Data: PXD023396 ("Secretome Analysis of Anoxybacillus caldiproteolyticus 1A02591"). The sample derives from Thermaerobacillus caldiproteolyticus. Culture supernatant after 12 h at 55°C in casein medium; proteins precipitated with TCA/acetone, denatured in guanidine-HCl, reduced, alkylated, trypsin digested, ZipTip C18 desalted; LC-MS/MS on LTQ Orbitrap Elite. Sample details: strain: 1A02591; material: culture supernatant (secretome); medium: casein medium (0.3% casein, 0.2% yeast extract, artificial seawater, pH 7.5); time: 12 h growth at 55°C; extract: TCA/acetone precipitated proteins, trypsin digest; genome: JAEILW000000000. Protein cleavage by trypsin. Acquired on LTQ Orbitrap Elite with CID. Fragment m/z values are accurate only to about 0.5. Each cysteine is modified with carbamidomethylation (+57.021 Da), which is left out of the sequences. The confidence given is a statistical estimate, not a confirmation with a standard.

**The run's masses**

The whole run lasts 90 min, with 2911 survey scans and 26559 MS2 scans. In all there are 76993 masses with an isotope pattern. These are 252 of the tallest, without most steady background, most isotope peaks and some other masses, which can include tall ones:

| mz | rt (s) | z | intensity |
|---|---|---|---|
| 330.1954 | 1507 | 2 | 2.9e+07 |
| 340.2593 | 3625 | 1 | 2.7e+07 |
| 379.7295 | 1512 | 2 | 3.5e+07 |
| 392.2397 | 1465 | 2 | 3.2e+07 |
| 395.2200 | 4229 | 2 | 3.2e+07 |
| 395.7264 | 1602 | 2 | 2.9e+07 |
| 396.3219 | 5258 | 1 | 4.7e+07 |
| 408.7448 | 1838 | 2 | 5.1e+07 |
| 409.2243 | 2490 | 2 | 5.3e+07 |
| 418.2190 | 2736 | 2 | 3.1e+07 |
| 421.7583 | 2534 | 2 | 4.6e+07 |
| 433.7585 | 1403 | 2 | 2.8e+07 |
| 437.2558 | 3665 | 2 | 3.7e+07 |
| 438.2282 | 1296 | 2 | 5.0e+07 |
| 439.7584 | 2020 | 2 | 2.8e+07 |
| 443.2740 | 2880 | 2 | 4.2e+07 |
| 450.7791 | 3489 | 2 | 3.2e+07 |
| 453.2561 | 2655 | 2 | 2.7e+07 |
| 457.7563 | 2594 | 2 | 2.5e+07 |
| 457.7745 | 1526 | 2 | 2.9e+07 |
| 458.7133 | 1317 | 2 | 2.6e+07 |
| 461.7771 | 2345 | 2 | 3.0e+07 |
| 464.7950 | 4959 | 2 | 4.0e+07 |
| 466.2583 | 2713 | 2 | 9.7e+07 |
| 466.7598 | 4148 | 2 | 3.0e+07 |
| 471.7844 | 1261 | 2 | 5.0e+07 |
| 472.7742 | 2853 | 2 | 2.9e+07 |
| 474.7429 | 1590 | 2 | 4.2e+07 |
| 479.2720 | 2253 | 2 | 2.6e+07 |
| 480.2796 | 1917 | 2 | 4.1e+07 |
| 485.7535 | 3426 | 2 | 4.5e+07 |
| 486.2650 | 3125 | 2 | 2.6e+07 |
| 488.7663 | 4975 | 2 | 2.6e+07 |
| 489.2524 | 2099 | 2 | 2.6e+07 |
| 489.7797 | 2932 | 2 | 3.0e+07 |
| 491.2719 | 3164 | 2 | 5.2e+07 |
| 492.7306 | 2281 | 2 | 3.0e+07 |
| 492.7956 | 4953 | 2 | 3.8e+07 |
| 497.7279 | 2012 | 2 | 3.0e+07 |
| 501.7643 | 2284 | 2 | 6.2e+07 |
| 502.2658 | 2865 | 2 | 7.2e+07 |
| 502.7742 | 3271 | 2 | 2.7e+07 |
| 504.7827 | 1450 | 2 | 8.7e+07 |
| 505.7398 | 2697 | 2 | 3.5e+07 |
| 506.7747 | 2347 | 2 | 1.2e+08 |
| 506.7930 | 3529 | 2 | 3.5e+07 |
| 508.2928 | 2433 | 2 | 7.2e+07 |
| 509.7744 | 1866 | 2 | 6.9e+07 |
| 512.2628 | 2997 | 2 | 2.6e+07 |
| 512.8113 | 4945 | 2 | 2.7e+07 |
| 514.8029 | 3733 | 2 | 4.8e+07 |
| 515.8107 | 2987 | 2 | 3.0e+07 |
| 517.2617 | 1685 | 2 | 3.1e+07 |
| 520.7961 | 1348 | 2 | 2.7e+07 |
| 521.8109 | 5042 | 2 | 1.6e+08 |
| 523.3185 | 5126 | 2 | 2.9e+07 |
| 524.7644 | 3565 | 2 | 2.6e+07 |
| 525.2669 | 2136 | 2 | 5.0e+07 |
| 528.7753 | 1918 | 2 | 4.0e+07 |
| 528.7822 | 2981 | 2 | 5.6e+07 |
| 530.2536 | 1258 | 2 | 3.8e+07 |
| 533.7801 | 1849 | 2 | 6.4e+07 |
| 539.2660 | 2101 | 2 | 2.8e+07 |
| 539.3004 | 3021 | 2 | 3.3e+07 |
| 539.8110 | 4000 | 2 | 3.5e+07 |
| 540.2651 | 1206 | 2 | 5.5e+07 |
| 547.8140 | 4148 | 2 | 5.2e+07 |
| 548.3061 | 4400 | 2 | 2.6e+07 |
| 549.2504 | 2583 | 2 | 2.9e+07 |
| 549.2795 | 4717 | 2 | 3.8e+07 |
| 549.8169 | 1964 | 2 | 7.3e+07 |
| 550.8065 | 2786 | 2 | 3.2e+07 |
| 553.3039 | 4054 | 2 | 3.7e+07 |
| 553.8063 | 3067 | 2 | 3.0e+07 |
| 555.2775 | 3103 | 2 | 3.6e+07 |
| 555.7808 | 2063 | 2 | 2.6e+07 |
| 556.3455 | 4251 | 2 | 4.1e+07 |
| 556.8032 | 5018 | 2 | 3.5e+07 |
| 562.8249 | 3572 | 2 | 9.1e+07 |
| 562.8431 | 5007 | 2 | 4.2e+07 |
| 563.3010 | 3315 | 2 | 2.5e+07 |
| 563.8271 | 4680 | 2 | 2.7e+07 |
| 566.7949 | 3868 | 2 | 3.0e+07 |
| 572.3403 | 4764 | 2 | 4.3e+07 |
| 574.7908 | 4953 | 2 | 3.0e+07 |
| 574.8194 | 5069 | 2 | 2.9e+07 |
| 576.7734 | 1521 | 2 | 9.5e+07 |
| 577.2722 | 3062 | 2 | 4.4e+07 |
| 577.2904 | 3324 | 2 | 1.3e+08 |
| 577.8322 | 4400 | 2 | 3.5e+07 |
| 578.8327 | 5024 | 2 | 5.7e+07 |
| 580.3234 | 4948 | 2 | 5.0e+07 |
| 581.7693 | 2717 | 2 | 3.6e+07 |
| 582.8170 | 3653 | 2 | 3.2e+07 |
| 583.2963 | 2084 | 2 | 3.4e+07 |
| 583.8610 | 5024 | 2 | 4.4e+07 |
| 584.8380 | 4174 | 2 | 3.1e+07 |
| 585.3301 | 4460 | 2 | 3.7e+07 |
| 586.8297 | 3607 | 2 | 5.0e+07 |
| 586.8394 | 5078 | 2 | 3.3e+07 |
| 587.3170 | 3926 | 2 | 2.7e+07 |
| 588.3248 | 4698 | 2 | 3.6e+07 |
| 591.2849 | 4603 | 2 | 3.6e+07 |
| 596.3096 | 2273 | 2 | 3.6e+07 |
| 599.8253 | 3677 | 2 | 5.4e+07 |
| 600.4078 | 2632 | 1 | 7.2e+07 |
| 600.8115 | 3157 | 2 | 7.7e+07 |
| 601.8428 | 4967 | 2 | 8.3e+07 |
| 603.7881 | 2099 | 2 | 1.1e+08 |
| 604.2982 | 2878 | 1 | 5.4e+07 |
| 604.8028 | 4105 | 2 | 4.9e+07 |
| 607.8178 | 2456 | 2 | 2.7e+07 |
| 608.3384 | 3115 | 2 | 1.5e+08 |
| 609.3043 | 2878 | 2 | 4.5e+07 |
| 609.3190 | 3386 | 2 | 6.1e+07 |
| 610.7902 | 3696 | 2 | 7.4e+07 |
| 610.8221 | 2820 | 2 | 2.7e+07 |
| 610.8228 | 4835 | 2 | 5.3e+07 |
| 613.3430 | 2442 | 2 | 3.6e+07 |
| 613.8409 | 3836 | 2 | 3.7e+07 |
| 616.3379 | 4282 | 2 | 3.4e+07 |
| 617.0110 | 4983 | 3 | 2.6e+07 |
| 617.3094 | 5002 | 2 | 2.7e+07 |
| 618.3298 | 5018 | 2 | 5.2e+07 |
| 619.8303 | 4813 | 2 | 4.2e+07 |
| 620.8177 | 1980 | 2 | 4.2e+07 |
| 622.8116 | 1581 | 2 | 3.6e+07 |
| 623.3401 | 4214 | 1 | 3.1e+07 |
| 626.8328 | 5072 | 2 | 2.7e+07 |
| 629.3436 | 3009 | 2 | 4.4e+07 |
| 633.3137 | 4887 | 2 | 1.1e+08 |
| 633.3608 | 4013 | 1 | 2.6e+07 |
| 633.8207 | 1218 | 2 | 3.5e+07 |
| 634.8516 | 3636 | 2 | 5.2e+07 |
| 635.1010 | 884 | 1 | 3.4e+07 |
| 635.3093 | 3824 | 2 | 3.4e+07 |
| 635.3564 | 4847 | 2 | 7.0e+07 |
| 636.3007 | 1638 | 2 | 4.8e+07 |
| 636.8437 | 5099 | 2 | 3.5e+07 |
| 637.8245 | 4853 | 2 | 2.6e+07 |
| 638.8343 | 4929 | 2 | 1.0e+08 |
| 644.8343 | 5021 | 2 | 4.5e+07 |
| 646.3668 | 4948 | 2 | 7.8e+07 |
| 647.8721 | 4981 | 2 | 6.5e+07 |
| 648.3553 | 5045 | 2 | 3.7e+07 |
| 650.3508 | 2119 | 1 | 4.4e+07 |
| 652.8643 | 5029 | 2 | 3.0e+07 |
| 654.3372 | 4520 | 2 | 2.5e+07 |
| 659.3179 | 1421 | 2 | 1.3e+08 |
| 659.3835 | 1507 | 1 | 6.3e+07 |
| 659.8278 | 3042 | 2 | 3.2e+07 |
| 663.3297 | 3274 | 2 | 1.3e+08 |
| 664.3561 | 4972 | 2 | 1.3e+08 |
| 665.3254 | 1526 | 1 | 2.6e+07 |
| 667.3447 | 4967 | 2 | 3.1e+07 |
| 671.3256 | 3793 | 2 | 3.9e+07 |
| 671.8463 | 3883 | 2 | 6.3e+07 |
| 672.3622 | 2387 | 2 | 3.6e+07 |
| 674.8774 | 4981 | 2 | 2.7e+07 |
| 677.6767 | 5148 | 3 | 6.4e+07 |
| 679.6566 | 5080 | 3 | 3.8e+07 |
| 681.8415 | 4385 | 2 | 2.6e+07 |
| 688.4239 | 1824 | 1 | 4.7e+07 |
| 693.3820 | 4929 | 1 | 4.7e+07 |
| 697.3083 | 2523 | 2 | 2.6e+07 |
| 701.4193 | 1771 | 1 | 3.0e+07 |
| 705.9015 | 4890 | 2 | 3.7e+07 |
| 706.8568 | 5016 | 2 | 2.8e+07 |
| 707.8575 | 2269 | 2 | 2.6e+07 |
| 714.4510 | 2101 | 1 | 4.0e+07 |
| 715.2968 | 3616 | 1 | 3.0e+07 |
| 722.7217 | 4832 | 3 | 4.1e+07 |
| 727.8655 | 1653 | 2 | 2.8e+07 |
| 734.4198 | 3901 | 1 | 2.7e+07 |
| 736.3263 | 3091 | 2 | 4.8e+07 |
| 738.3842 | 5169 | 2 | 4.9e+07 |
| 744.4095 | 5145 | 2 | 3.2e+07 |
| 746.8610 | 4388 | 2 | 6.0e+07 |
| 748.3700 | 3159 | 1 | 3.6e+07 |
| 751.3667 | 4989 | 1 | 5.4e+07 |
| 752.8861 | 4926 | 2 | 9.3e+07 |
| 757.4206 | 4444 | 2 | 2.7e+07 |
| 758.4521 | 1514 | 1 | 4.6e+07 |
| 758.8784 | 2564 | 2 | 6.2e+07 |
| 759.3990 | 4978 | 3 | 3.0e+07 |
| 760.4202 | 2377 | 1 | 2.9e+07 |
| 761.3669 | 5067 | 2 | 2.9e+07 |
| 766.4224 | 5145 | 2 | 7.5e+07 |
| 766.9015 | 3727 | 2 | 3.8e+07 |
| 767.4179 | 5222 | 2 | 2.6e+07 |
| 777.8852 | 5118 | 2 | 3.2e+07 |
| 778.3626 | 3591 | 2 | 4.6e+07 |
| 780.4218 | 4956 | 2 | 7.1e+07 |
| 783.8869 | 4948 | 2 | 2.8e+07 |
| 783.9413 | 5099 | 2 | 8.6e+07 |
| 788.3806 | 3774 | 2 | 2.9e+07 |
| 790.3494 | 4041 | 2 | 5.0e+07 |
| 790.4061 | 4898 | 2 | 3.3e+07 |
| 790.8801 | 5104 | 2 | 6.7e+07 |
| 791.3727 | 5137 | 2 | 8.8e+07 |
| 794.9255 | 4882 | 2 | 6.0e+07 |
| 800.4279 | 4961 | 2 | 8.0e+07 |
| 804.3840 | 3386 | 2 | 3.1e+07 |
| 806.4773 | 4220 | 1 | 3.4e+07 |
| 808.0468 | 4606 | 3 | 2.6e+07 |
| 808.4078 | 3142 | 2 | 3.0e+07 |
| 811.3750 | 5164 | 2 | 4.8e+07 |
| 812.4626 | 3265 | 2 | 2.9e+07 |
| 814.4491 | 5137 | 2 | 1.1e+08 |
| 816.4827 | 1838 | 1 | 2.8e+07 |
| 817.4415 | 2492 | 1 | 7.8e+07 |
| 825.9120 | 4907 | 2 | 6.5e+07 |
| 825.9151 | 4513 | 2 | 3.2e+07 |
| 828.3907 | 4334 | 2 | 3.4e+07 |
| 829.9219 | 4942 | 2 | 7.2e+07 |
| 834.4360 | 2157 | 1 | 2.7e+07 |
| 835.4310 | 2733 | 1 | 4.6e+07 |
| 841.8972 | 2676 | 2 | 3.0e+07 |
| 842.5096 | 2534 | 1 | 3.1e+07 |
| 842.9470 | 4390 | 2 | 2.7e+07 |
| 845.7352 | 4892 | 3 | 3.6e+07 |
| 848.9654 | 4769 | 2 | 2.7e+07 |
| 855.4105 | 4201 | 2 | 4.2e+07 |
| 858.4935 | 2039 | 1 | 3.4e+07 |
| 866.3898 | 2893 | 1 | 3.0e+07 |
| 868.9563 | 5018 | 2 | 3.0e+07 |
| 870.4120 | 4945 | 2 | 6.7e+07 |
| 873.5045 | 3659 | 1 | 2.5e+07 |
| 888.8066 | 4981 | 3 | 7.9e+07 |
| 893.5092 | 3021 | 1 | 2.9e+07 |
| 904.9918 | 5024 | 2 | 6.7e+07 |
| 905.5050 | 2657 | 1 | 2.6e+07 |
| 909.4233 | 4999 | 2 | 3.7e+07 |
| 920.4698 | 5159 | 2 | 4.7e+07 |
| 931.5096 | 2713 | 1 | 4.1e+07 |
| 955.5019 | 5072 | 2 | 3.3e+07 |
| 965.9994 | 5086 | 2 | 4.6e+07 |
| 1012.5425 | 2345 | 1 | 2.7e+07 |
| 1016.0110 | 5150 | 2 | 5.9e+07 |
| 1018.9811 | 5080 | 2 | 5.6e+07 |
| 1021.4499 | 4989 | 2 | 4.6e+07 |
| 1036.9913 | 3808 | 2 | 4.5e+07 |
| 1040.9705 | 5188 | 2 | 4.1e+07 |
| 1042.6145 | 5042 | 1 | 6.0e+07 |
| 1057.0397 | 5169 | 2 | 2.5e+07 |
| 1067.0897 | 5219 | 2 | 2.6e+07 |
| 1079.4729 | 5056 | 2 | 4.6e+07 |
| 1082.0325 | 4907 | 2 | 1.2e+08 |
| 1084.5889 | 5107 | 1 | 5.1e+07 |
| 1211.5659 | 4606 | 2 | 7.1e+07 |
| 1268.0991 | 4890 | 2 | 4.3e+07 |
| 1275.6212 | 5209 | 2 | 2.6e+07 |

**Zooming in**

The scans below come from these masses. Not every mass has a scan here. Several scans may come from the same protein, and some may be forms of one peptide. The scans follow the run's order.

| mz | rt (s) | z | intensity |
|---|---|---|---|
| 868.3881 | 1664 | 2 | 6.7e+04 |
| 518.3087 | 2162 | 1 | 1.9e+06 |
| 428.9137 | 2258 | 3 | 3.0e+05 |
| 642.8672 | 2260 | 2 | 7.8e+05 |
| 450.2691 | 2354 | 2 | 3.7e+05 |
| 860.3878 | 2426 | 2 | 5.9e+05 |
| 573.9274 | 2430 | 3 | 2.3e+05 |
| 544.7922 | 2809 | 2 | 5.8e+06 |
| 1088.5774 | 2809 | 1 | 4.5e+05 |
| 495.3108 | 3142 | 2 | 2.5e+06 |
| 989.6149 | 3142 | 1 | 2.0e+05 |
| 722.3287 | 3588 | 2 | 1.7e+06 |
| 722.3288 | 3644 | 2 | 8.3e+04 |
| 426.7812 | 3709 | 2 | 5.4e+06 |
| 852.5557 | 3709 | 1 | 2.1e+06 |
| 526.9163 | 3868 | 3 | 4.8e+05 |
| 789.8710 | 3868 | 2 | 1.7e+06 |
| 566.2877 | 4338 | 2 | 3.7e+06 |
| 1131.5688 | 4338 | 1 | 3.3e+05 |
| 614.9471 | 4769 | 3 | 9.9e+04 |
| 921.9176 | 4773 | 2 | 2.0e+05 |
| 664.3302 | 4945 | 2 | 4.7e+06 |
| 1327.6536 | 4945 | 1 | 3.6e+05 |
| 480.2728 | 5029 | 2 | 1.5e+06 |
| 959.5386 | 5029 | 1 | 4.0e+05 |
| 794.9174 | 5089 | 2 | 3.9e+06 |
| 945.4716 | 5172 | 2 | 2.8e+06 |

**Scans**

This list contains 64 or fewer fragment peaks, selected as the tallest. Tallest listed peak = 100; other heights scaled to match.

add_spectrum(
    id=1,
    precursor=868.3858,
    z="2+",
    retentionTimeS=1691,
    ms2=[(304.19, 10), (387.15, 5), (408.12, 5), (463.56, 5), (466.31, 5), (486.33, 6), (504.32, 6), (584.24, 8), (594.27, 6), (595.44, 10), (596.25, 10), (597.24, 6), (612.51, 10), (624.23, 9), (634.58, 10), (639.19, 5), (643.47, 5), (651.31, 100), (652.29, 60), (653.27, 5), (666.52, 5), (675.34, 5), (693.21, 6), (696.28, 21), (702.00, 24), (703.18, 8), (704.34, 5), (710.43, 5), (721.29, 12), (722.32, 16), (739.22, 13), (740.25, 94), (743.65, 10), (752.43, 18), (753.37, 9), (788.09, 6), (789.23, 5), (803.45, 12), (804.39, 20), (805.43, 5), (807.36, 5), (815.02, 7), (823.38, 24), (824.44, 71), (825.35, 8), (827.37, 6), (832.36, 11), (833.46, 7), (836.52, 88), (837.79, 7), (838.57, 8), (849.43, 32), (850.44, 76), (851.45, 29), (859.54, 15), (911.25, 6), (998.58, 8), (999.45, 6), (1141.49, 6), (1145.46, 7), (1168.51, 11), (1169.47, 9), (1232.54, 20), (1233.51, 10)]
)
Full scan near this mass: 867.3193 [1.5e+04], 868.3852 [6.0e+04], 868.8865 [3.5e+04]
Annotation:
y3 +YKR: 466.31
y4 +E: 595.44
y5 +D: 710.43
y6 +N: 824.44
y8 +SS: 998.58
y9 +M(+15.99): 1145.46
y10 +S: 1232.54
y11 2+ +V: 666.52
y12 2+ +A: 702.00
y13 2+ +T: 752.43
b5: 504.32
b11: 1141.49
b4-H2O: 387.15
b5-H2O: 486.33
prec-H2O 2+: 859.54
y8 13C: 999.45
y10 13C: 1233.51
Possible identities:
1. TMTAVSM(+15.99)SSNDEYKR: secure
Protein: Ornithine aminotransferase (rocD, A0A7V9Z6H2, Thermaerobacillus caldiproteolyticus)

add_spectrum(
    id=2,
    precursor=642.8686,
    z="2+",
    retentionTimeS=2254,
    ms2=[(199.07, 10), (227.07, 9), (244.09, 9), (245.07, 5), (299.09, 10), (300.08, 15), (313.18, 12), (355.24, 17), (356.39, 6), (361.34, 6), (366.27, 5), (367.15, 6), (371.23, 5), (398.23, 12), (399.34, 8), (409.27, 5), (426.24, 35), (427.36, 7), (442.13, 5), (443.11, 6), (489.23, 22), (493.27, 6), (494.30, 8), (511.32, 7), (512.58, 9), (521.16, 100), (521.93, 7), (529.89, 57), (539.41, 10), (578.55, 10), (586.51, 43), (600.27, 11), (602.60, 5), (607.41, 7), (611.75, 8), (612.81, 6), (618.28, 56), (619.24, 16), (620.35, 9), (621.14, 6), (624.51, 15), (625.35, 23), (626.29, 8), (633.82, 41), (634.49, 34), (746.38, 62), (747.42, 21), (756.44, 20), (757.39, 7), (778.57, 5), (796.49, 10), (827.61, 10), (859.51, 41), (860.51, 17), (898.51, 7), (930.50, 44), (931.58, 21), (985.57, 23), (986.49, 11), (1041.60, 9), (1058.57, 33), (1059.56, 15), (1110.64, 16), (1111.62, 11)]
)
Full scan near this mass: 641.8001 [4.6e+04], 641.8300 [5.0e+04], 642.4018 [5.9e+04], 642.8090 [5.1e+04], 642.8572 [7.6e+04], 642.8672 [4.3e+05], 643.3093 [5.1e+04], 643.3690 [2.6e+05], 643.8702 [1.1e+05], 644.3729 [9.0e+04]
Annotation:
y3 +ADR: 361.34
y4 +Q: 489.23
y5 +E: 618.28
y6 +K: 746.38
y7 +L: 859.51
y8 +A: 930.50
y9 +Q: 1058.57
y9 2+: 529.89
y10 2+ +I: 586.51
b2 +II: 227.07
b3 +Q: 355.24
b4 +A: 426.24
b5 +L: 539.41
b7 +KE: 796.49
b10 +QAD: 1110.64
y5-H2O: 600.27
y9-NH3: 1041.60
b4-NH3: 409.27
b7-H2O: 778.57
a2: 199.07
a4: 398.23
a5: 511.32
prec-H2O 2+: 633.82
b4 13C: 427.36
y5 13C: 619.24
y6 13C: 747.42
y7 13C: 860.51
y8 13C: 931.58
y9 13C: 1059.56
b10 13C: 1111.62
Possible identities:
1. IIQALKEQADR: secure
Protein: Ornithine aminotransferase (rocD, A0A7V9Z6H2, Thermaerobacillus caldiproteolyticus)

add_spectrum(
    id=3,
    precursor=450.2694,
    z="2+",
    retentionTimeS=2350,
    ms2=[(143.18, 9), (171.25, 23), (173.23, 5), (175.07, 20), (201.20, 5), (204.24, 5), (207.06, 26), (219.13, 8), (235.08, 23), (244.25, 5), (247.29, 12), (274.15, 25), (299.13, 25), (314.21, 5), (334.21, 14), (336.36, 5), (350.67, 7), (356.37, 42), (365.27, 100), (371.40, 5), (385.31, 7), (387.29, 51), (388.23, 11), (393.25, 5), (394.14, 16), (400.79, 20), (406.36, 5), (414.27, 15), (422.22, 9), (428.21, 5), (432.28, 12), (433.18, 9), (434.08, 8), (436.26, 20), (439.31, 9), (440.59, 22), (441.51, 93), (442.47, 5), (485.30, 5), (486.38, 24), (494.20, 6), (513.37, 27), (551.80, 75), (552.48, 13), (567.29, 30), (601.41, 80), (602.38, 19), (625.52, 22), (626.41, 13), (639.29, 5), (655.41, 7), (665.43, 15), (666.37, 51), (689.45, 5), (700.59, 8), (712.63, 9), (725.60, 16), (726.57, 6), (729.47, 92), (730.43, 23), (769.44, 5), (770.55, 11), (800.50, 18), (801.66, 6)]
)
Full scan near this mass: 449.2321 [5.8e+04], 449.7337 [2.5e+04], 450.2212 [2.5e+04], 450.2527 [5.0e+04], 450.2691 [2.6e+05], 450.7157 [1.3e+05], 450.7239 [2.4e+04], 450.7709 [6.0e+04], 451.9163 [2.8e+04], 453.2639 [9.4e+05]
Annotation:
y1 +R: 175.07
y5: 601.41
y6 +Q: 729.47
y6 2+: 365.27
y7 +A: 800.50
y7 2+: 400.79
b2 +VA: 171.25
b3 +Q: 299.13
b4 +E: 428.21
b7 +LIA: 725.60
a2: 143.18
prec-H2O 2+: 441.51
y5 13C: 602.38
b7 13C: 726.57
y6 13C: 730.43
y7 13C: 801.66
Possible identities:
1. VAQELIAR: uncertain
Protein: Cell fate (Sporulation/competence/biofilm development) regulator YlbF (YheA/YmcA/DUF963 family) (HNR31_000879, A0A7V9Z4Y0, Thermaerobacillus caldiproteolyticus), if the peptide is right

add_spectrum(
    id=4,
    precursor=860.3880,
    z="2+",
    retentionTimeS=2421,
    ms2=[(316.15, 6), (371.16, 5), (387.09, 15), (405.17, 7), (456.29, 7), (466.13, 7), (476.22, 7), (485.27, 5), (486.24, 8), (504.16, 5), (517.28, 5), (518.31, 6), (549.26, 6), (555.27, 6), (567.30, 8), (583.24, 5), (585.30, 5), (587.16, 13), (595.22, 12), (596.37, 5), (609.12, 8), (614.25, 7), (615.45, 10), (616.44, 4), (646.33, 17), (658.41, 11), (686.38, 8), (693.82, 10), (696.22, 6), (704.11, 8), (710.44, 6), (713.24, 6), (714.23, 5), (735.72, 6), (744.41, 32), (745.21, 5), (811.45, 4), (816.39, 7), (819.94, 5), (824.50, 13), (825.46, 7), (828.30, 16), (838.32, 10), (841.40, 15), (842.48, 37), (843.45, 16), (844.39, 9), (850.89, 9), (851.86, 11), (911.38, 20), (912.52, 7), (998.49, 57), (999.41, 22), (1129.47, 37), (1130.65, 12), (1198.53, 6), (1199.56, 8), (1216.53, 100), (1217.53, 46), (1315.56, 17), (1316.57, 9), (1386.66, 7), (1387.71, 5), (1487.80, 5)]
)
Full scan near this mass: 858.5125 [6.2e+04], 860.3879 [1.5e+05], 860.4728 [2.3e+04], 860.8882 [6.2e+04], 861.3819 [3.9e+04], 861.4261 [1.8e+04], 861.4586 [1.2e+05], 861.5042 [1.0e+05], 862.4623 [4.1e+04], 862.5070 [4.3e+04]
Against scan 1, this peptide measures about 16.00 Da lighter. Shared peaks include scan 1's b5, y3, y4, y5, y6 and y8. Shifted by that mass, divided by the ion's charge: that scan's y9 to 1129.47, y10 to 1216.53, y11 2+ to 658.41, y12 2+ to 693.82, y13 2+ to 744.41.
Annotation:
y3 +YKR: 466.13
y4 +E: 595.22
y5 +D: 710.44
y6 +N: 824.50
y7 +S: 911.38
y7 2+: 456.29
y8 +S: 998.49
y9 +M: 1129.47
y10 +S: 1216.53
y11 +V: 1315.56
y11 2+: 658.41
y12 +A: 1386.66
y12 2+: 693.82
y13 +T: 1487.80
y13 2+: 744.41
b4: 405.17
b5 +V: 504.16
y10-H2O: 1198.53
y10-NH3: 1199.56
b3-H2O: 316.15
b4-H2O: 387.09
b5-H2O: 486.24
a5: 476.22
y4 13C: 596.37
y6 13C: 825.46
y7 13C: 912.52
y8 13C: 999.41
y9 13C: 1130.65
y10 13C: 1217.53
y11 13C: 1316.57
y12 13C: 1387.71
Possible identities:
1. TMTAVSMSSNDEYKR: secure
Protein: Ornithine aminotransferase (rocD, A0A7V9Z6H2, Thermaerobacillus caldiproteolyticus)

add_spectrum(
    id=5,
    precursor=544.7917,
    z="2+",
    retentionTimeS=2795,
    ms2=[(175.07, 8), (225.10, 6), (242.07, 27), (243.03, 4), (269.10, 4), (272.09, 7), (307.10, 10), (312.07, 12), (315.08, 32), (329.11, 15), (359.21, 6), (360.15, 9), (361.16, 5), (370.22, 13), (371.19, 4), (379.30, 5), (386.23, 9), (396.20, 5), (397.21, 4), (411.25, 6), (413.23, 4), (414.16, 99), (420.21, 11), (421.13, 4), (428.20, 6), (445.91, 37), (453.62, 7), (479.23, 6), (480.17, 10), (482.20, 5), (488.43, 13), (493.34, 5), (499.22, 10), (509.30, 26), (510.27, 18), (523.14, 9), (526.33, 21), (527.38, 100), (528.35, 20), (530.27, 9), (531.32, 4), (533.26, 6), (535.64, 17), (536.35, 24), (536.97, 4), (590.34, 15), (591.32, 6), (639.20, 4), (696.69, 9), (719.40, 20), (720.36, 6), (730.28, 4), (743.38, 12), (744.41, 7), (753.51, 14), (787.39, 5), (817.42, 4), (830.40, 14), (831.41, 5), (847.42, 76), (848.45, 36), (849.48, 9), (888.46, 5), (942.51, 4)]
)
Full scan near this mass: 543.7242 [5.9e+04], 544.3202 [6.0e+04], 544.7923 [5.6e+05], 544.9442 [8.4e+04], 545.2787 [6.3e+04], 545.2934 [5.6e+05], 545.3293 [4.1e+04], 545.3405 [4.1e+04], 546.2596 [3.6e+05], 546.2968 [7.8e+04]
Annotation:
y2 +CK: 307.10
y3 +L: 420.21
y4 +L: 533.26
y5 +G: 590.34
y6 +E: 719.40
y6 2+: 360.15
y7 +Q: 847.42
y8 2+ +Q: 488.43
b2 +LQ: 242.07
b3 +Q: 370.22
b4 +E: 499.22
b8: 942.51
y7-NH3: 830.40
b2-NH3: 225.10
b4-NH3: 482.20
prec-H2O 2+: 535.64
b3 13C: 371.19
y3 13C: 421.13
y5 13C: 591.32
y6 13C: 720.36
y7-NH3 13C: 831.41
y7 13C: 848.45
Possible identities:
1. LQQEGLLCK: secure
Protein: Ornithine aminotransferase (rocD, A0A7V9Z6H2, Thermaerobacillus caldiproteolyticus)

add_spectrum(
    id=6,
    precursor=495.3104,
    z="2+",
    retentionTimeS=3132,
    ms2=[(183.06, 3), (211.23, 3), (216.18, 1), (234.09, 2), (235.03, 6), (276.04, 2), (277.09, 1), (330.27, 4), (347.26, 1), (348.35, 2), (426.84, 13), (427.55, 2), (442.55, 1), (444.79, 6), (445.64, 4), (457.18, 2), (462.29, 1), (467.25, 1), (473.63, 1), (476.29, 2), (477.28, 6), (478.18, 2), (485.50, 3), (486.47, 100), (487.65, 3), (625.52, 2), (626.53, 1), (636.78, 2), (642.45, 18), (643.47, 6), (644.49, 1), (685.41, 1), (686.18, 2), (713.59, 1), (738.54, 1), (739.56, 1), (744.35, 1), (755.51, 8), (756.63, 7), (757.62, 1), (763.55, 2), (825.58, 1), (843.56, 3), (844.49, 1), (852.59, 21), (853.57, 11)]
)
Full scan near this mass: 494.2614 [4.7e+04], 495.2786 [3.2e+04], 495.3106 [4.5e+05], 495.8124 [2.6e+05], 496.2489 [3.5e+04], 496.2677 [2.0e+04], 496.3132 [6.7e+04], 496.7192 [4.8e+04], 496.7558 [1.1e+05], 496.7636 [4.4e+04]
Annotation:
y6: 642.45
y7 +L: 755.51
y8 +P: 852.59
y8 2+: 426.84
b2 +HP: 235.03
b6: 643.47
b8 +LS: 843.56
prec-H2O 2+: 486.47
b6 13C: 644.49
b8 13C: 844.49
y8 13C: 853.57
Possible identities:
1. HPLPVVLSK: secure
Protein: Ornithine aminotransferase (rocD, A0A7V9Z6H2, Thermaerobacillus caldiproteolyticus)

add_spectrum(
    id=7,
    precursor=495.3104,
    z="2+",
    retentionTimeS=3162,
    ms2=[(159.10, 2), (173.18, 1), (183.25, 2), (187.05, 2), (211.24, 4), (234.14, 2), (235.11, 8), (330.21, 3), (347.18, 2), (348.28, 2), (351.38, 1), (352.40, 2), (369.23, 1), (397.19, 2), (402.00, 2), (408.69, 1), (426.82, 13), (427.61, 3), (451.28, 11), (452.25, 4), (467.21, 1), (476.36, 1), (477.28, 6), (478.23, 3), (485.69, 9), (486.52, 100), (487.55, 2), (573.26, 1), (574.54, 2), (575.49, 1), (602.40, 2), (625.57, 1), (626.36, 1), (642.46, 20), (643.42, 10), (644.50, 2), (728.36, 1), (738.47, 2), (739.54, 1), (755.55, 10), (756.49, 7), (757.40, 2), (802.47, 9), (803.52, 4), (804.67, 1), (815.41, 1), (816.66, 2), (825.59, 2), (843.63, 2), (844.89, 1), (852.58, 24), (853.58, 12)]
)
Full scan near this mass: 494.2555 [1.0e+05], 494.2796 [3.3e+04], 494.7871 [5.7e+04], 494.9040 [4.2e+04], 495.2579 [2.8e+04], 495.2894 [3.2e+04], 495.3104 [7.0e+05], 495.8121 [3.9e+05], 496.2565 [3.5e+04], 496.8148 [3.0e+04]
Same precursor as scan 6. Shared peaks include scan 6's b2, b8, y6, y7, y8 and y8 2+.
Annotation:
y3 +LSK: 347.18
y6 +PVV: 642.46
y7 +L: 755.55
y8 +P: 852.58
y8 2+: 426.82
b2 +HP: 235.11
b3 +L: 348.28
b7: 756.49
b8 +S: 843.63
prec-H2O 2+: 486.52
b7 13C: 757.40
y8 13C: 853.58
Possible identities:
1. HPLPVVLSK: secure
Protein: Ornithine aminotransferase (rocD, A0A7V9Z6H2, Thermaerobacillus caldiproteolyticus)

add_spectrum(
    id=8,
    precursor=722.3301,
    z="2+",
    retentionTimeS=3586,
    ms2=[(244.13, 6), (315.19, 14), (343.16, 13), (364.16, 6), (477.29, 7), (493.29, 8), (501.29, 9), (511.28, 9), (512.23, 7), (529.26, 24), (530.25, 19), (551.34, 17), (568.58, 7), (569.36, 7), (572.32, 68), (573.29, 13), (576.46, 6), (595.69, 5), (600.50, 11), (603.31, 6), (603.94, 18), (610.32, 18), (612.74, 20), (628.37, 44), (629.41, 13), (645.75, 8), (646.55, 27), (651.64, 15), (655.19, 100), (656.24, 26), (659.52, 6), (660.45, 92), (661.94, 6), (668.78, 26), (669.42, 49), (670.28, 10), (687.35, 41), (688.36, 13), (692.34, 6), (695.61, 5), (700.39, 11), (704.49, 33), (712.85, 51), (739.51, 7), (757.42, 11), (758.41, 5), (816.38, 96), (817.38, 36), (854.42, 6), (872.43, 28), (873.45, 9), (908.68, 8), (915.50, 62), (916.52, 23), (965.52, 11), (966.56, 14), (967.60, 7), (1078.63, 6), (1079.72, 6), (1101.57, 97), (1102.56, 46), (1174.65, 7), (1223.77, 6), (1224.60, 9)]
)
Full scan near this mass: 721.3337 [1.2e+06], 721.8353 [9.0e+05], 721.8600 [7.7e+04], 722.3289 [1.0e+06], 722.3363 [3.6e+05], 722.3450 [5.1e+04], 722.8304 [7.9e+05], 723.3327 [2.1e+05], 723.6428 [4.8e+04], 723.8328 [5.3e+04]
Annotation:
y5: 572.32
y6 +D: 687.35
y7 +E: 816.38
y8 +V: 915.50
y9 +W: 1101.57
y9 2+: 551.34
b3 +GEG: 244.13
b4 +V: 343.16
b5 +W: 529.26
b6 +V: 628.37
b7 +E: 757.42
b8 +D: 872.43
b5-H2O: 511.28
b6-H2O: 610.32
b7-H2O: 739.51
b8-H2O: 854.42
a4: 315.19
a5: 501.29
prec-H2O 2+: 712.85
y5 13C: 573.29
b6 13C: 629.41
y6 13C: 688.36
b7 13C: 758.41
y7 13C: 817.38
b8 13C: 873.45
y8 13C: 916.52
y9 13C: 1102.56
Possible identities:
1. GEGVWVEDPEGNR: secure
Protein: Ornithine aminotransferase (rocD, A0A7V9Z6H2, Thermaerobacillus caldiproteolyticus)

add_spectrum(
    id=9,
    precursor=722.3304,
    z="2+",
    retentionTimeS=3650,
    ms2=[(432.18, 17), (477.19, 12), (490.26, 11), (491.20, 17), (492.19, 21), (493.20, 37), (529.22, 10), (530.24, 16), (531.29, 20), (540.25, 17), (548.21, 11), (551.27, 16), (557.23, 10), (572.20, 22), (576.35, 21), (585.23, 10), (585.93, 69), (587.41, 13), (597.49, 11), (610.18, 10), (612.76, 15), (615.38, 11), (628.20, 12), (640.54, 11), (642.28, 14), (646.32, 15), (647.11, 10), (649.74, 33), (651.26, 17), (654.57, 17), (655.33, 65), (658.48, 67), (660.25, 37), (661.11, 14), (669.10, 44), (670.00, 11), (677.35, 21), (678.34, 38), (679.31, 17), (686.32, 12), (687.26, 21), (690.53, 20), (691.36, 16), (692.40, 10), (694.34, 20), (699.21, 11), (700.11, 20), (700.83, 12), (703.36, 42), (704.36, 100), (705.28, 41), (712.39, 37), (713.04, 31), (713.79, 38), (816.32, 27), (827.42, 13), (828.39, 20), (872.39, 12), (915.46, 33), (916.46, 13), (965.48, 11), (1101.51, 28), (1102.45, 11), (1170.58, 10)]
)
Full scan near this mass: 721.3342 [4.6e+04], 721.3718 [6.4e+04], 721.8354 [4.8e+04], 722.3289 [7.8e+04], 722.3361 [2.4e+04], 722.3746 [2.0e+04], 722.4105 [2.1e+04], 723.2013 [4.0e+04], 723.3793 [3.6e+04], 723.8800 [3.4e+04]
Same precursor as scan 8. The peaks in common include scan 8's b6, b8, y5, y6, y7, y8, y9 and y9 2+.
Annotation:
y5: 572.20
y6 +D: 687.26
y7 +E: 816.32
y8 +V: 915.46
y9 +W: 1101.51
y9 2+: 551.27
b5: 529.22
b6 +V: 628.20
b8 +ED: 872.39
b6-H2O: 610.18
prec-H2O 2+: 713.04
y8 13C: 916.46
y9 13C: 1102.45
Possible identities:
1. GEGVWVEDPEGNR: probable
Protein: Ornithine aminotransferase (rocD, A0A7V9Z6H2, Thermaerobacillus caldiproteolyticus)

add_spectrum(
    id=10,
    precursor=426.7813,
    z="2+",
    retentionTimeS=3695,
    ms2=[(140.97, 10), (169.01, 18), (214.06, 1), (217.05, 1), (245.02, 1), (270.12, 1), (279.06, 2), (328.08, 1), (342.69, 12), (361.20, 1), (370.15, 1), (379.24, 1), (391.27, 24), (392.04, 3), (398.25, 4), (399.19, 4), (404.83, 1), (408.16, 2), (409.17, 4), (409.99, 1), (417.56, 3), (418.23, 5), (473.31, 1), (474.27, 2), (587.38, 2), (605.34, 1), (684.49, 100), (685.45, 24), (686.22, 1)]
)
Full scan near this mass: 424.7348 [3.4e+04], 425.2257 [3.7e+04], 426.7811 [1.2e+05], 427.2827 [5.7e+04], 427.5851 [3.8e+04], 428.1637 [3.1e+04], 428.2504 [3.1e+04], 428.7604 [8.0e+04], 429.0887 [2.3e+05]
Annotation:
y6: 684.49
y6 2+: 342.69
y7 2+ +P: 391.27
b2 +AP: 169.01
b4 +PL: 379.24
b6 +II: 605.34
a2: 140.97
y6 13C: 685.45
Possible identities:
1. APPLIITK: secure
Protein: Ornithine aminotransferase (rocD, A0A7V9Z6H2, Thermaerobacillus caldiproteolyticus)

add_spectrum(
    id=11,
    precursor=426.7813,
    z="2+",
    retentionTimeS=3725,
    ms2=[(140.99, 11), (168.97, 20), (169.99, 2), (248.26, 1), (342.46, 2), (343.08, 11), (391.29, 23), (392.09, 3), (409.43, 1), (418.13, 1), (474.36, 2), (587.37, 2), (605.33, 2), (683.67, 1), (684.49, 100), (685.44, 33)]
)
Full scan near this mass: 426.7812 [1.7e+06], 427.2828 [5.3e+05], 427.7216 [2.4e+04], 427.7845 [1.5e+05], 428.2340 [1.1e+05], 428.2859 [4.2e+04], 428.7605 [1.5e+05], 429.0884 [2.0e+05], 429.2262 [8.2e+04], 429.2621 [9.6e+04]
The same precursor as scan 10. Shared peaks include scan 10's b2, y6 and y7 2+.
Annotation:
y6: 684.49
y7 2+ +P: 391.29
b2 +AP: 168.97
a2: 140.99
y6 2+ or y3-H2O: 343.08
y6 13C: 685.44
Possible identities:
1. APPLIITK: secure
Protein: Ornithine aminotransferase (rocD, A0A7V9Z6H2, Thermaerobacillus caldiproteolyticus)

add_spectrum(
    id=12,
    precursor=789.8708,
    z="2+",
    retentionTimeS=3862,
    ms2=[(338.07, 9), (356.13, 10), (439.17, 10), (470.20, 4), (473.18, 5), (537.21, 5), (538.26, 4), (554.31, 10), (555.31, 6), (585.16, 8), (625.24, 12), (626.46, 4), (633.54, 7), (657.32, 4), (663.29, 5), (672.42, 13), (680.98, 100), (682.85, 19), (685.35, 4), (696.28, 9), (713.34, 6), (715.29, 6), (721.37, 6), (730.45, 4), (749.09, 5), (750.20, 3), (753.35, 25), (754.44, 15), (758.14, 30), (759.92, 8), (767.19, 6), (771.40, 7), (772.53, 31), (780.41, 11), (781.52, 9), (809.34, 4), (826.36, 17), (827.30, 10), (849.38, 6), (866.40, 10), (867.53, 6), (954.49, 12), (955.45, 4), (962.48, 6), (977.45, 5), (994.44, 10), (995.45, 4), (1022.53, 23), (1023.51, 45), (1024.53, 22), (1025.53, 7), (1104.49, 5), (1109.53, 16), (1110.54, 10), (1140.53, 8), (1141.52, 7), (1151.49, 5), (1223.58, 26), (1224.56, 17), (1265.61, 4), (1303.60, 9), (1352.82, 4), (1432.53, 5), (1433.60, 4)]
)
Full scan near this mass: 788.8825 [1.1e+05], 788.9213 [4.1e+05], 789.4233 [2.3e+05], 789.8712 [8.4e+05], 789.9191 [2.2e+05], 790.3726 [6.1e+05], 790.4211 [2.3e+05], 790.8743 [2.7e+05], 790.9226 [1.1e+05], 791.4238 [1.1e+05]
Annotation:
y3 +YEK: 439.17
y4 +W: 625.24
y5 +A: 696.28
y6 +G: 753.35
y7 +L: 866.40
y8 +Q: 994.44
y9 +D: 1109.53
y10 +N: 1223.58
y11 2+ +H: 680.98
b3 +AFH: 356.13
b4 +N: 470.20
b5 +D: 585.16
b6 +Q: 713.34
b7 +L: 826.36
b9 +GA: 954.49
b10 +W: 1140.53
b11 +Y: 1303.60
b12 +E: 1432.53
y7-NH3: 849.38
y8-NH3: 977.45
b3-H2O: 338.07
b7-NH3: 809.34
a6: 685.35
b7 13C: 827.30
y7 13C: 867.53
b9 13C: 955.45
y8 13C: 995.45
y9 13C: 1110.54
b10 13C: 1141.52
y10 13C: 1224.56
b12 13C: 1433.60
Possible identities:
1. AFHNDQLGAWYEK: secure
Protein: Ornithine aminotransferase (rocD, A0A7V9Z6H2, Thermaerobacillus caldiproteolyticus)

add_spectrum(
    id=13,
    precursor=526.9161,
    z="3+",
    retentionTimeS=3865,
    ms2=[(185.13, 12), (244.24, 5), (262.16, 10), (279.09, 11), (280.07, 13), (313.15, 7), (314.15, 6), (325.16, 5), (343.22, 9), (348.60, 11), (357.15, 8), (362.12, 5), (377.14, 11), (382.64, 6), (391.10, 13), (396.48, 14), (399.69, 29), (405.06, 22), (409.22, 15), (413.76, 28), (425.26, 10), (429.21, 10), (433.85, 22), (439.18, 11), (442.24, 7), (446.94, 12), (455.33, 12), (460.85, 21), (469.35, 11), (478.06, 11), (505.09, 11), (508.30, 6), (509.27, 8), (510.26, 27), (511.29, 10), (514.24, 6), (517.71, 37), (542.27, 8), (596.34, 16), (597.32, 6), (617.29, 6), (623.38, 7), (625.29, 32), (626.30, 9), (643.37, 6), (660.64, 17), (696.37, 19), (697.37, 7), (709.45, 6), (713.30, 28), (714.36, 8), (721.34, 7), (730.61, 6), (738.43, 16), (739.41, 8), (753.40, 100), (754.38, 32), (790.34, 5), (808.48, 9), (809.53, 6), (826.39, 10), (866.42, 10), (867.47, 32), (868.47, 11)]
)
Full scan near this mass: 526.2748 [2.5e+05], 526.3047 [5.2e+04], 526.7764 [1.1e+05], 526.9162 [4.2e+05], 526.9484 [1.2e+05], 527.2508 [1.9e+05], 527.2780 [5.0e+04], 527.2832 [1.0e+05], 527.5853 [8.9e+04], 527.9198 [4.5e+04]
The same neutral mass as scan 12, at another charge and at about the same time. Shared peaks include that scan's b6, b7, y3, y4, y5, y6 and y7.
Annotation:
y3 +YEK: 439.18
y4 +W: 625.29
y4 2+: 313.15
y5 +A: 696.37
y6 +G: 753.40
y6 2+: 377.14
y7 +L: 866.42
b6: 713.30
b6 2+: 357.15
b7 +L: 826.39
b7 2+: 413.76
b9 2+ +GA: 478.06
b11-H2O 2+: 643.37
y4 13C: 626.30
y5 13C: 697.37
b6 13C: 714.36
Possible identities:
1. AFHNDQLGAWYEK: secure
Protein: Ornithine aminotransferase (rocD, A0A7V9Z6H2, Thermaerobacillus caldiproteolyticus)

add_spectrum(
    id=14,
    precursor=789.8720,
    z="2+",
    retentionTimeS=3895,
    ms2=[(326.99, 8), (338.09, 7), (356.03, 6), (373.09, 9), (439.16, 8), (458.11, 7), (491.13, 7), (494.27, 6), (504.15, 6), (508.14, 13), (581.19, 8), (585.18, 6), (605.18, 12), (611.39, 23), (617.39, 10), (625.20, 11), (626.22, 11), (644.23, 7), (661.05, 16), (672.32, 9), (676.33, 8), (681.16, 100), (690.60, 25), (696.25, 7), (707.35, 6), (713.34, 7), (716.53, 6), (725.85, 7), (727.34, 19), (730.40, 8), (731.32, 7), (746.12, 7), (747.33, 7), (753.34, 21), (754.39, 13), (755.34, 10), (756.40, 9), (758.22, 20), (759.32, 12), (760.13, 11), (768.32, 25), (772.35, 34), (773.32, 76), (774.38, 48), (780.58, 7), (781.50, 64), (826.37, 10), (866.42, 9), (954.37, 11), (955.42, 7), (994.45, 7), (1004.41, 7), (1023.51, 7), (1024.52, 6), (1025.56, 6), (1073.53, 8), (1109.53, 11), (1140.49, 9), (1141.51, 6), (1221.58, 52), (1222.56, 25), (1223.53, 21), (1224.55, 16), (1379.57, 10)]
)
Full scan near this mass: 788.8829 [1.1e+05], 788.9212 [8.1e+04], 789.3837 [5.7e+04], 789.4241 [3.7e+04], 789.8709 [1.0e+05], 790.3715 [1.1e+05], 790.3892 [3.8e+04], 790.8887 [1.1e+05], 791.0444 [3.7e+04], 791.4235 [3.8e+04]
Same precursor as scan 12. Recurring here: scan 12's y3, y4, y6, y7, y8, y9, y10 and y11 2+.
Annotation:
y3 +YEK: 439.16
y4 +W: 625.20
y6 +GA: 753.34
y7 +L: 866.42
y8 +Q: 994.45
y9 +D: 1109.53
y10 +N: 1223.53
y11 2+ +H: 681.16
b3 +AFH: 356.03
b5 +ND: 585.18
b6 +Q: 713.34
b7 +L: 826.37
b9 +GA: 954.37
b10 +W: 1140.49
b3-H2O: 338.09
y6 13C: 754.39
b9 13C: 955.42
b10 13C: 1141.51
y10 13C: 1224.55
Possible identities:
1. AFHNDQLGAWYEK: secure
Protein: Ornithine aminotransferase (rocD, A0A7V9Z6H2, Thermaerobacillus caldiproteolyticus)

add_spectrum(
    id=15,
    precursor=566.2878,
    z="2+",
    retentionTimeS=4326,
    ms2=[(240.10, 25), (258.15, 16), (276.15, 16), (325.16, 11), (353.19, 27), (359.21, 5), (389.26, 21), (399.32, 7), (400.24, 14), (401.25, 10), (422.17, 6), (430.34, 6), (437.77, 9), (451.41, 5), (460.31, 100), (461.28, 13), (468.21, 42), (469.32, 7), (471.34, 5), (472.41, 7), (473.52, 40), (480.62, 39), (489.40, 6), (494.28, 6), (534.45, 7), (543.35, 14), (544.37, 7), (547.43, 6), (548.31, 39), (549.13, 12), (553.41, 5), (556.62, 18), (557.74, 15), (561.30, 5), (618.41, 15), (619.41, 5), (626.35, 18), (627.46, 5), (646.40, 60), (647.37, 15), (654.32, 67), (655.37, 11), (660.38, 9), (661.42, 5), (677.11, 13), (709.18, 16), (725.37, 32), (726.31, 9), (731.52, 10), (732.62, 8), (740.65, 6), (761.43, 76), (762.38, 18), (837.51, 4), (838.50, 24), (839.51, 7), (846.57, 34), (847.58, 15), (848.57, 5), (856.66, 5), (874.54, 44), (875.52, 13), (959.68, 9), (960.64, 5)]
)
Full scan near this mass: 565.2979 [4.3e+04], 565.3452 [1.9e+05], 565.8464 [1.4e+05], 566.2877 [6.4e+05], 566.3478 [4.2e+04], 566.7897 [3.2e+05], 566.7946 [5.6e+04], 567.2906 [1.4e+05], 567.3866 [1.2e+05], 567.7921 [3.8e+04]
Annotation:
y2 +EK: 276.15
y3 +I: 389.26
y4 +A: 460.31
y5 +W: 646.40
y6 +D: 761.43
y7 +L: 874.54
y7 2+: 437.77
b2 +EQ: 258.15
b2-H2O: 240.10
b3-H2O: 353.19
b4-H2O: 468.21
b5-H2O: 654.32
b6-H2O: 725.37
b7-H2O: 838.50
y4 13C: 461.28
y5 13C: 647.37
b5-H2O 13C: 655.37
y6 13C: 762.38
y7 13C: 875.52
Possible identities:
1. EQLDWAIEK: secure
Protein: Ornithine aminotransferase (rocD, A0A7V9Z6H2, Thermaerobacillus caldiproteolyticus)

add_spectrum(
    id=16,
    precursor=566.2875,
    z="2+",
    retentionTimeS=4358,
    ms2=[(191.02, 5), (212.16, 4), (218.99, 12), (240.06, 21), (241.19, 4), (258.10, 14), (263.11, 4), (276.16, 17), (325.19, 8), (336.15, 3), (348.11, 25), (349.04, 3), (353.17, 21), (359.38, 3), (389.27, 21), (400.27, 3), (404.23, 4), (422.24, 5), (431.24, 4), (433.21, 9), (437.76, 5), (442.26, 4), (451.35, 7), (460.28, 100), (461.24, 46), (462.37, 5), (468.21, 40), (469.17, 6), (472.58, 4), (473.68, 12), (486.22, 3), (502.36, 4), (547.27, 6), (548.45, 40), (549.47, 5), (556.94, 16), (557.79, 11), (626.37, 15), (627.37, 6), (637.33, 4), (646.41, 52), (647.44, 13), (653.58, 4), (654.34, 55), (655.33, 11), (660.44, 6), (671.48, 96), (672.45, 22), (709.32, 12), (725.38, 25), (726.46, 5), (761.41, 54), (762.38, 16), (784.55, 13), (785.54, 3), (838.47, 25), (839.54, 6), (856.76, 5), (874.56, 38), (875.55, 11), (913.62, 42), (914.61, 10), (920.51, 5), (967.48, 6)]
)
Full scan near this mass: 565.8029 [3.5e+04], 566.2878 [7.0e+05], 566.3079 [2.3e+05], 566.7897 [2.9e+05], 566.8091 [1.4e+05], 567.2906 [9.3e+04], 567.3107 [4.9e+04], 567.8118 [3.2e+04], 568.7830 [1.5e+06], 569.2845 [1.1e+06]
The same precursor as scan 15. The peaks in common include scan 15's b2, y2, y3, y4, y5, y6, y7 and y7 2+.
Annotation:
y2 +EK: 276.16
y3 +I: 389.27
y4 +A: 460.28
y5 +W: 646.41
y6 +D: 761.41
y7 +L: 874.56
y7 2+: 437.76
b2 +EQ: 258.10
b4 +LD: 486.22
y4-H2O: 442.26
b2-H2O: 240.06
b3-H2O: 353.17
b4-H2O: 468.21
b5-H2O: 654.34
b6-H2O: 725.38
b7-H2O: 838.47
b8-H2O: 967.48
y5 13C: 647.44
y6 13C: 762.38
y7 13C: 875.55
Possible identities:
1. EQLDWAIEK: secure
Protein: Ornithine aminotransferase (rocD, A0A7V9Z6H2, Thermaerobacillus caldiproteolyticus)

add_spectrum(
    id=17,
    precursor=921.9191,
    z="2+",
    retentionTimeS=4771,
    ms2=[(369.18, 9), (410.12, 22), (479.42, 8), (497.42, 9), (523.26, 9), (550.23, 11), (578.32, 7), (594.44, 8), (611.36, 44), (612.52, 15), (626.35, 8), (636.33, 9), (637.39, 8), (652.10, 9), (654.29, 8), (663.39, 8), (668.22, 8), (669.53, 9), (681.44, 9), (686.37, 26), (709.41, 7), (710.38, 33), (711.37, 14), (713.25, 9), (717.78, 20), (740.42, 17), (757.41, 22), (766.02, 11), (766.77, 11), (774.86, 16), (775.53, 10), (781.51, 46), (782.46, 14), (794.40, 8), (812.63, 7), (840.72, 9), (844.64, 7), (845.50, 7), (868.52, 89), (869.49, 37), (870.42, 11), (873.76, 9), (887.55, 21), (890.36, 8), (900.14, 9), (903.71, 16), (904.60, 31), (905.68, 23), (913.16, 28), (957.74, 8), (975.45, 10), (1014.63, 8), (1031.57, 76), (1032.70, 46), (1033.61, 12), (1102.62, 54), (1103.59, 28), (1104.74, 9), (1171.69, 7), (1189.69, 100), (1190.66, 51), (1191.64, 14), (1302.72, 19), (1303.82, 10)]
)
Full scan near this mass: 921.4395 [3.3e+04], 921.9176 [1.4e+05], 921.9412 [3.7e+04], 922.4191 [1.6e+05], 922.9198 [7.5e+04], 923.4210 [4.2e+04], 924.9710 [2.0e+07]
Annotation:
y3 +GHR: 369.18
y4 +Q: 497.42
y5 +N: 611.36
y6 +V: 710.38
y7 +A: 781.51
y8 +S: 868.52
y9 +Y: 1031.57
y10 +A: 1102.62
y11 +S: 1189.69
y12 +L: 1302.72
y12 2+: 652.10
y15 2+ +MDM: 840.72
b3 +YMD: 410.12
b5 +ML: 654.29
b8 +SAY: 975.45
y5-NH3: 594.44
y11-H2O: 1171.69
b4-H2O: 523.26
b5-H2O: 636.33
b7-H2O: 794.40
a5: 626.35
prec-H2O 2+: 913.16
y5 13C: 612.52
y6 13C: 711.37
y7 13C: 782.46
y8 13C: 869.49
y9 13C: 1032.70
y10 13C: 1103.59
y11 13C: 1190.66
y12 13C: 1303.82
Possible identities:
1. YMDMLSAYSAVNQGHR: secure
Protein: Ornithine aminotransferase (rocD, A0A7V9Z6H2, Thermaerobacillus caldiproteolyticus)

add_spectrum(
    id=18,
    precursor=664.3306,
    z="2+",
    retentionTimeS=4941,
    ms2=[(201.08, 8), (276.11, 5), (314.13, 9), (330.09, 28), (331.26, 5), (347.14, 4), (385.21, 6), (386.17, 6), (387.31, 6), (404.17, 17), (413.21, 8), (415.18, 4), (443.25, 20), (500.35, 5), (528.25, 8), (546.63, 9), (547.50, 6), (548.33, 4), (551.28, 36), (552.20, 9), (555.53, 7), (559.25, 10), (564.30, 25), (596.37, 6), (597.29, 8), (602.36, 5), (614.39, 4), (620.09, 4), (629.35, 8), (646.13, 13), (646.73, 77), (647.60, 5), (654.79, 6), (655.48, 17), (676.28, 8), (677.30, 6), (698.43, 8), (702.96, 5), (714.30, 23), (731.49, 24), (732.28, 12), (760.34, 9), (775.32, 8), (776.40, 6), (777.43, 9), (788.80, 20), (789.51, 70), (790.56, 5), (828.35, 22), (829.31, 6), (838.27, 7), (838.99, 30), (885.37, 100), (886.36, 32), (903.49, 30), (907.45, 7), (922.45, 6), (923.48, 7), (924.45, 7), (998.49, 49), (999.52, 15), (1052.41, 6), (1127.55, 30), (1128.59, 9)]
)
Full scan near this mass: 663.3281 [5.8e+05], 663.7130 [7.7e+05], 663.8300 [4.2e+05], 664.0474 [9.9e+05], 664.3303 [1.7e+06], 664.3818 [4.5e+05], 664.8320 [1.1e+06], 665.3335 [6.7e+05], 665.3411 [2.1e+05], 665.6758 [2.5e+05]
Annotation:
y2 +EK: 276.11
y3 +Q: 404.17
y4 +F: 551.28
y5 +Y: 714.30
y6 +N: 828.35
y7 +G: 885.37
y8 +L: 998.49
y9 +E: 1127.55
y9 2+: 564.30
b2 +SL: 201.08
b3 +E: 330.09
b4 +L: 443.25
b5 +G: 500.35
b6 +N: 614.39
b7 +Y: 777.43
b8 +F: 924.45
b9 +Q: 1052.41
y3-H2O: 386.17
b6-H2O: 596.37
b6-NH3: 597.29
b7-NH3: 760.34
b8-NH3: 907.45
prec-H2O 2+: 655.48
y4 13C: 552.20
y6 13C: 829.31
y7 13C: 886.36
y8 13C: 999.52
y9 13C: 1128.59
Possible identities:
1. SLELGNYFQEK: secure
Protein: Ornithine aminotransferase (rocD, A0A7V9Z6H2, Thermaerobacillus caldiproteolyticus)

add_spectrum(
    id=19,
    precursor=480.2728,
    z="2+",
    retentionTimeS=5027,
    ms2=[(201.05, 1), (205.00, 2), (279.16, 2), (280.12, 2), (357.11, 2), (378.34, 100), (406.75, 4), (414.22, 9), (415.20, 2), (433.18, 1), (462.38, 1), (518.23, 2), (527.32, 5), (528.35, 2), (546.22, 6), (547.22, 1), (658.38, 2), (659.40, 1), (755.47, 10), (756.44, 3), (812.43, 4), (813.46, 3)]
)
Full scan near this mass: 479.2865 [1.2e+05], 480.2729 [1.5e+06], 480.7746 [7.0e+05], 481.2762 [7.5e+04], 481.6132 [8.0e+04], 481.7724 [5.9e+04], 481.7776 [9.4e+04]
Annotation:
y4: 414.22
y5 +L: 527.32
y6 +M: 658.38
y7 +P: 755.47
y7 2+: 378.34
y8 +G: 812.43
y8 2+: 406.75
b2 +FG: 205.00
b4 +PM: 433.18
b5 +L: 546.22
b5 13C: 547.22
y6 13C: 659.40
y7 13C: 756.44
Possible identities:
1. FGPMLPGIK: secure
Protein: Ornithine aminotransferase (rocD, A0A7V9Z6H2, Thermaerobacillus caldiproteolyticus)

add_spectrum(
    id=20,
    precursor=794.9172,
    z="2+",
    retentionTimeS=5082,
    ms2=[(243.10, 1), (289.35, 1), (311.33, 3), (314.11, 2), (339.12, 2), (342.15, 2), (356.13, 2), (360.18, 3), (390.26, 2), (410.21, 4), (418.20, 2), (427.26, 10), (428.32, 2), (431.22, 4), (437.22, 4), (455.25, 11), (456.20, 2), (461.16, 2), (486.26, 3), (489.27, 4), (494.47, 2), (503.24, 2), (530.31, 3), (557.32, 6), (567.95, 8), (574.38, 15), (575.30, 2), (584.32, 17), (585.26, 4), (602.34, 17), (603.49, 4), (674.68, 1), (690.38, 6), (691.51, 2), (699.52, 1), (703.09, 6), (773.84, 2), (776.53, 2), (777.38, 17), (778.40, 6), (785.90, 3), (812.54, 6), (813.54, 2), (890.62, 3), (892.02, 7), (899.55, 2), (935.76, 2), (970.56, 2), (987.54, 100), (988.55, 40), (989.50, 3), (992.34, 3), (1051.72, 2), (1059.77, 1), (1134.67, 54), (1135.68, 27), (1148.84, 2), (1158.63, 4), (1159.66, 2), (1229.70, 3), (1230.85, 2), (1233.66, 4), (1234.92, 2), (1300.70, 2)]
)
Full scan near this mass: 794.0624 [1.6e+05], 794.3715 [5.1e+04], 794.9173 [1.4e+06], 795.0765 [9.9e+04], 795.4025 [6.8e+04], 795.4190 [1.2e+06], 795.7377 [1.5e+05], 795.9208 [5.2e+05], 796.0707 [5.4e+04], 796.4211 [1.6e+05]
Annotation:
y3 +ANR: 360.18
y4 +A: 431.22
y5 +V: 530.31
y6 +C: 690.38
y7 +S: 777.38
y8 +I: 890.62
y9 +P: 987.54
y9 2+: 494.47
y10 +F: 1134.67
y10 2+: 567.95
y11 +V: 1233.66
y14 2+ +GGG: 703.09
b6: 455.25
b7 +F: 602.34
b9 +PI: 812.54
b10 +S: 899.55
b12 +CV: 1158.63
b13 +A: 1229.70
b14 +A: 1300.70
y3-H2O: 342.15
b6-H2O: 437.22
b7-H2O: 584.32
a6: 427.26
a7: 574.38
prec-H2O 2+: 785.90
b6 13C: 456.20
b7-H2O 13C: 585.26
b7 13C: 603.49
y6 13C: 691.51
y7 13C: 778.40
b9 13C: 813.54
y9 13C: 988.55
y10 13C: 1135.68
b12 13C: 1159.66
b13 13C: 1230.85
Possible identities:
1. ALGGGVFPISCVAANR: secure
Protein: Ornithine aminotransferase (rocD, A0A7V9Z6H2, Thermaerobacillus caldiproteolyticus)

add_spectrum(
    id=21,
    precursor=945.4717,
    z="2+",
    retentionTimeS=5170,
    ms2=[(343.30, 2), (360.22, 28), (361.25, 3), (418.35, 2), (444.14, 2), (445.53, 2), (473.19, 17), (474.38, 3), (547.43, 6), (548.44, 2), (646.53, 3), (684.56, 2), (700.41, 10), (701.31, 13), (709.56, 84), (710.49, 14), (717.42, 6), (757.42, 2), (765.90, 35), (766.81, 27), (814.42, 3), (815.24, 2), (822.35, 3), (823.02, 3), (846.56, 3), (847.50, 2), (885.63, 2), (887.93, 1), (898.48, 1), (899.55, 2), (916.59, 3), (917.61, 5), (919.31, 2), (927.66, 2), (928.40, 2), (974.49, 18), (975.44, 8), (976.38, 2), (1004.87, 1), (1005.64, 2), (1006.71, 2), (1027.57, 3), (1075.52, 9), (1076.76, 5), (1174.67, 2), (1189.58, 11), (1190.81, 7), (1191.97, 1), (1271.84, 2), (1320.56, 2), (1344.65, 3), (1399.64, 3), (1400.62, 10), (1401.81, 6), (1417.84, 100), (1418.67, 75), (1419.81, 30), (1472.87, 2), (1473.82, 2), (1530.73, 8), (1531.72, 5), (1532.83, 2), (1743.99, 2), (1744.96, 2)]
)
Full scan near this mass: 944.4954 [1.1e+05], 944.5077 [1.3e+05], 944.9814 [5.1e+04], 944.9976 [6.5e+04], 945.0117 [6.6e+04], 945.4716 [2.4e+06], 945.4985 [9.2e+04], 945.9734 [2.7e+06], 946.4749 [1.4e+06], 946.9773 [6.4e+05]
Annotation:
y4: 418.35
y5 +E: 547.43
y6 +V: 646.53
y7 +A: 717.42
y8 +E: 846.56
y9 +A: 917.61
y10 +G: 974.49
y11 +T: 1075.52
y12 +N: 1189.58
y13 +M: 1320.56
y14 +P: 1417.84
y14 2+: 709.56
y15 +L: 1530.73
y15 2+: 765.90
y16 2+ +I: 822.35
b3 +DMI: 360.22
b4 +L: 473.19
b6 +PM: 701.31
b8 +NT: 916.59
y7-NH3: 700.41
y14-H2O: 1399.64
y14-NH3: 1400.62
b10-NH3: 1027.57
b3 13C: 361.25
b4 13C: 474.38
y5 13C: 548.44
y8 13C: 847.50
y10 13C: 975.44
y14-NH3 13C: 1401.81
y14 13C: 1418.67
y15 13C: 1531.72
Possible identities:
1. DMILPMNTGAEAVETAVK: secure
Protein: Ornithine aminotransferase (rocD, A0A7V9Z6H2, Thermaerobacillus caldiproteolyticus)

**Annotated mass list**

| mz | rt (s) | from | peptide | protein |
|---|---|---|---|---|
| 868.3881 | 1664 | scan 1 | TMTAVSM(+15.99)SSNDEYKR | rocD |
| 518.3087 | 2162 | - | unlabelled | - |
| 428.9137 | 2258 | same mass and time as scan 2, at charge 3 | IIQALKEQADR | rocD |
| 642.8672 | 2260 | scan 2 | IIQALKEQADR | rocD |
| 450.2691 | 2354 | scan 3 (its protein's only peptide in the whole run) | VAQELIAR (uncertain) | Cell fate (Sporulation/competence/biofilm development) regulator YlbF (YheA/YmcA/DUF963 family) (A0A7V9Z4Y0), if the peptide is right (rests on one peptide) |
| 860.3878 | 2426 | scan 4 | TMTAVSMSSNDEYKR | rocD |
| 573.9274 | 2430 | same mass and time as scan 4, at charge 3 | TMTAVSMSSNDEYKR | rocD |
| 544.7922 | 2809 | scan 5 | LQQEGLLCK | rocD |
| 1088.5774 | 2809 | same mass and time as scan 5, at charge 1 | LQQEGLLCK | rocD |
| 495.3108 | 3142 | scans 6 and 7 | HPLPVVLSK | rocD |
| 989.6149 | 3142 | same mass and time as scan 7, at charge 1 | HPLPVVLSK | rocD |
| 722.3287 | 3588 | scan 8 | GEGVWVEDPEGNR | rocD |
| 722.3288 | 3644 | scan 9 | GEGVWVEDPEGNR | rocD |
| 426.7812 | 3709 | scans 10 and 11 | APPLIITK | rocD |
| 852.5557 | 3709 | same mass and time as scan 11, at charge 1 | APPLIITK | rocD |
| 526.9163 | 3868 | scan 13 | AFHNDQLGAWYEK | rocD |
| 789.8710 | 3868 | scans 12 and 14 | AFHNDQLGAWYEK | rocD |
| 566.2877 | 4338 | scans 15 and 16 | EQLDWAIEK | rocD |
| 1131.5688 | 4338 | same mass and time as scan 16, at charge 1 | EQLDWAIEK | rocD |
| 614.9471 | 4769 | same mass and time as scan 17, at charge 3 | YMDMLSAYSAVNQGHR | rocD |
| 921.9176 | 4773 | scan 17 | YMDMLSAYSAVNQGHR | rocD |
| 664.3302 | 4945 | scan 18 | SLELGNYFQEK | rocD |
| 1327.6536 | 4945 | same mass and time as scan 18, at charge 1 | SLELGNYFQEK | rocD |
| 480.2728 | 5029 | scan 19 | FGPMLPGIK | rocD |
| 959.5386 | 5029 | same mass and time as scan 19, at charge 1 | FGPMLPGIK | rocD |
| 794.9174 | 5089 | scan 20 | ALGGGVFPISCVAANR | rocD |
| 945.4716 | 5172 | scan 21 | DMILPMNTGAEAVETAVK | rocD |

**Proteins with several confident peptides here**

- Scans 1, 2, 4, 5, 6, 7, 8, 9, 10, 11, 12, 13, 14, 15, 16, 17, 18, 19, 20 and 21: 13 peptides of Ornithine aminotransferase (rocD, A0A7V9Z6H2, Thermaerobacillus caldiproteolyticus). These scans cover residues 20-57, 61-71, 78-90, 98-115, 145-159, 161-169, 256-271, 312-322, 356-364 and 374-390 of its 398 residues.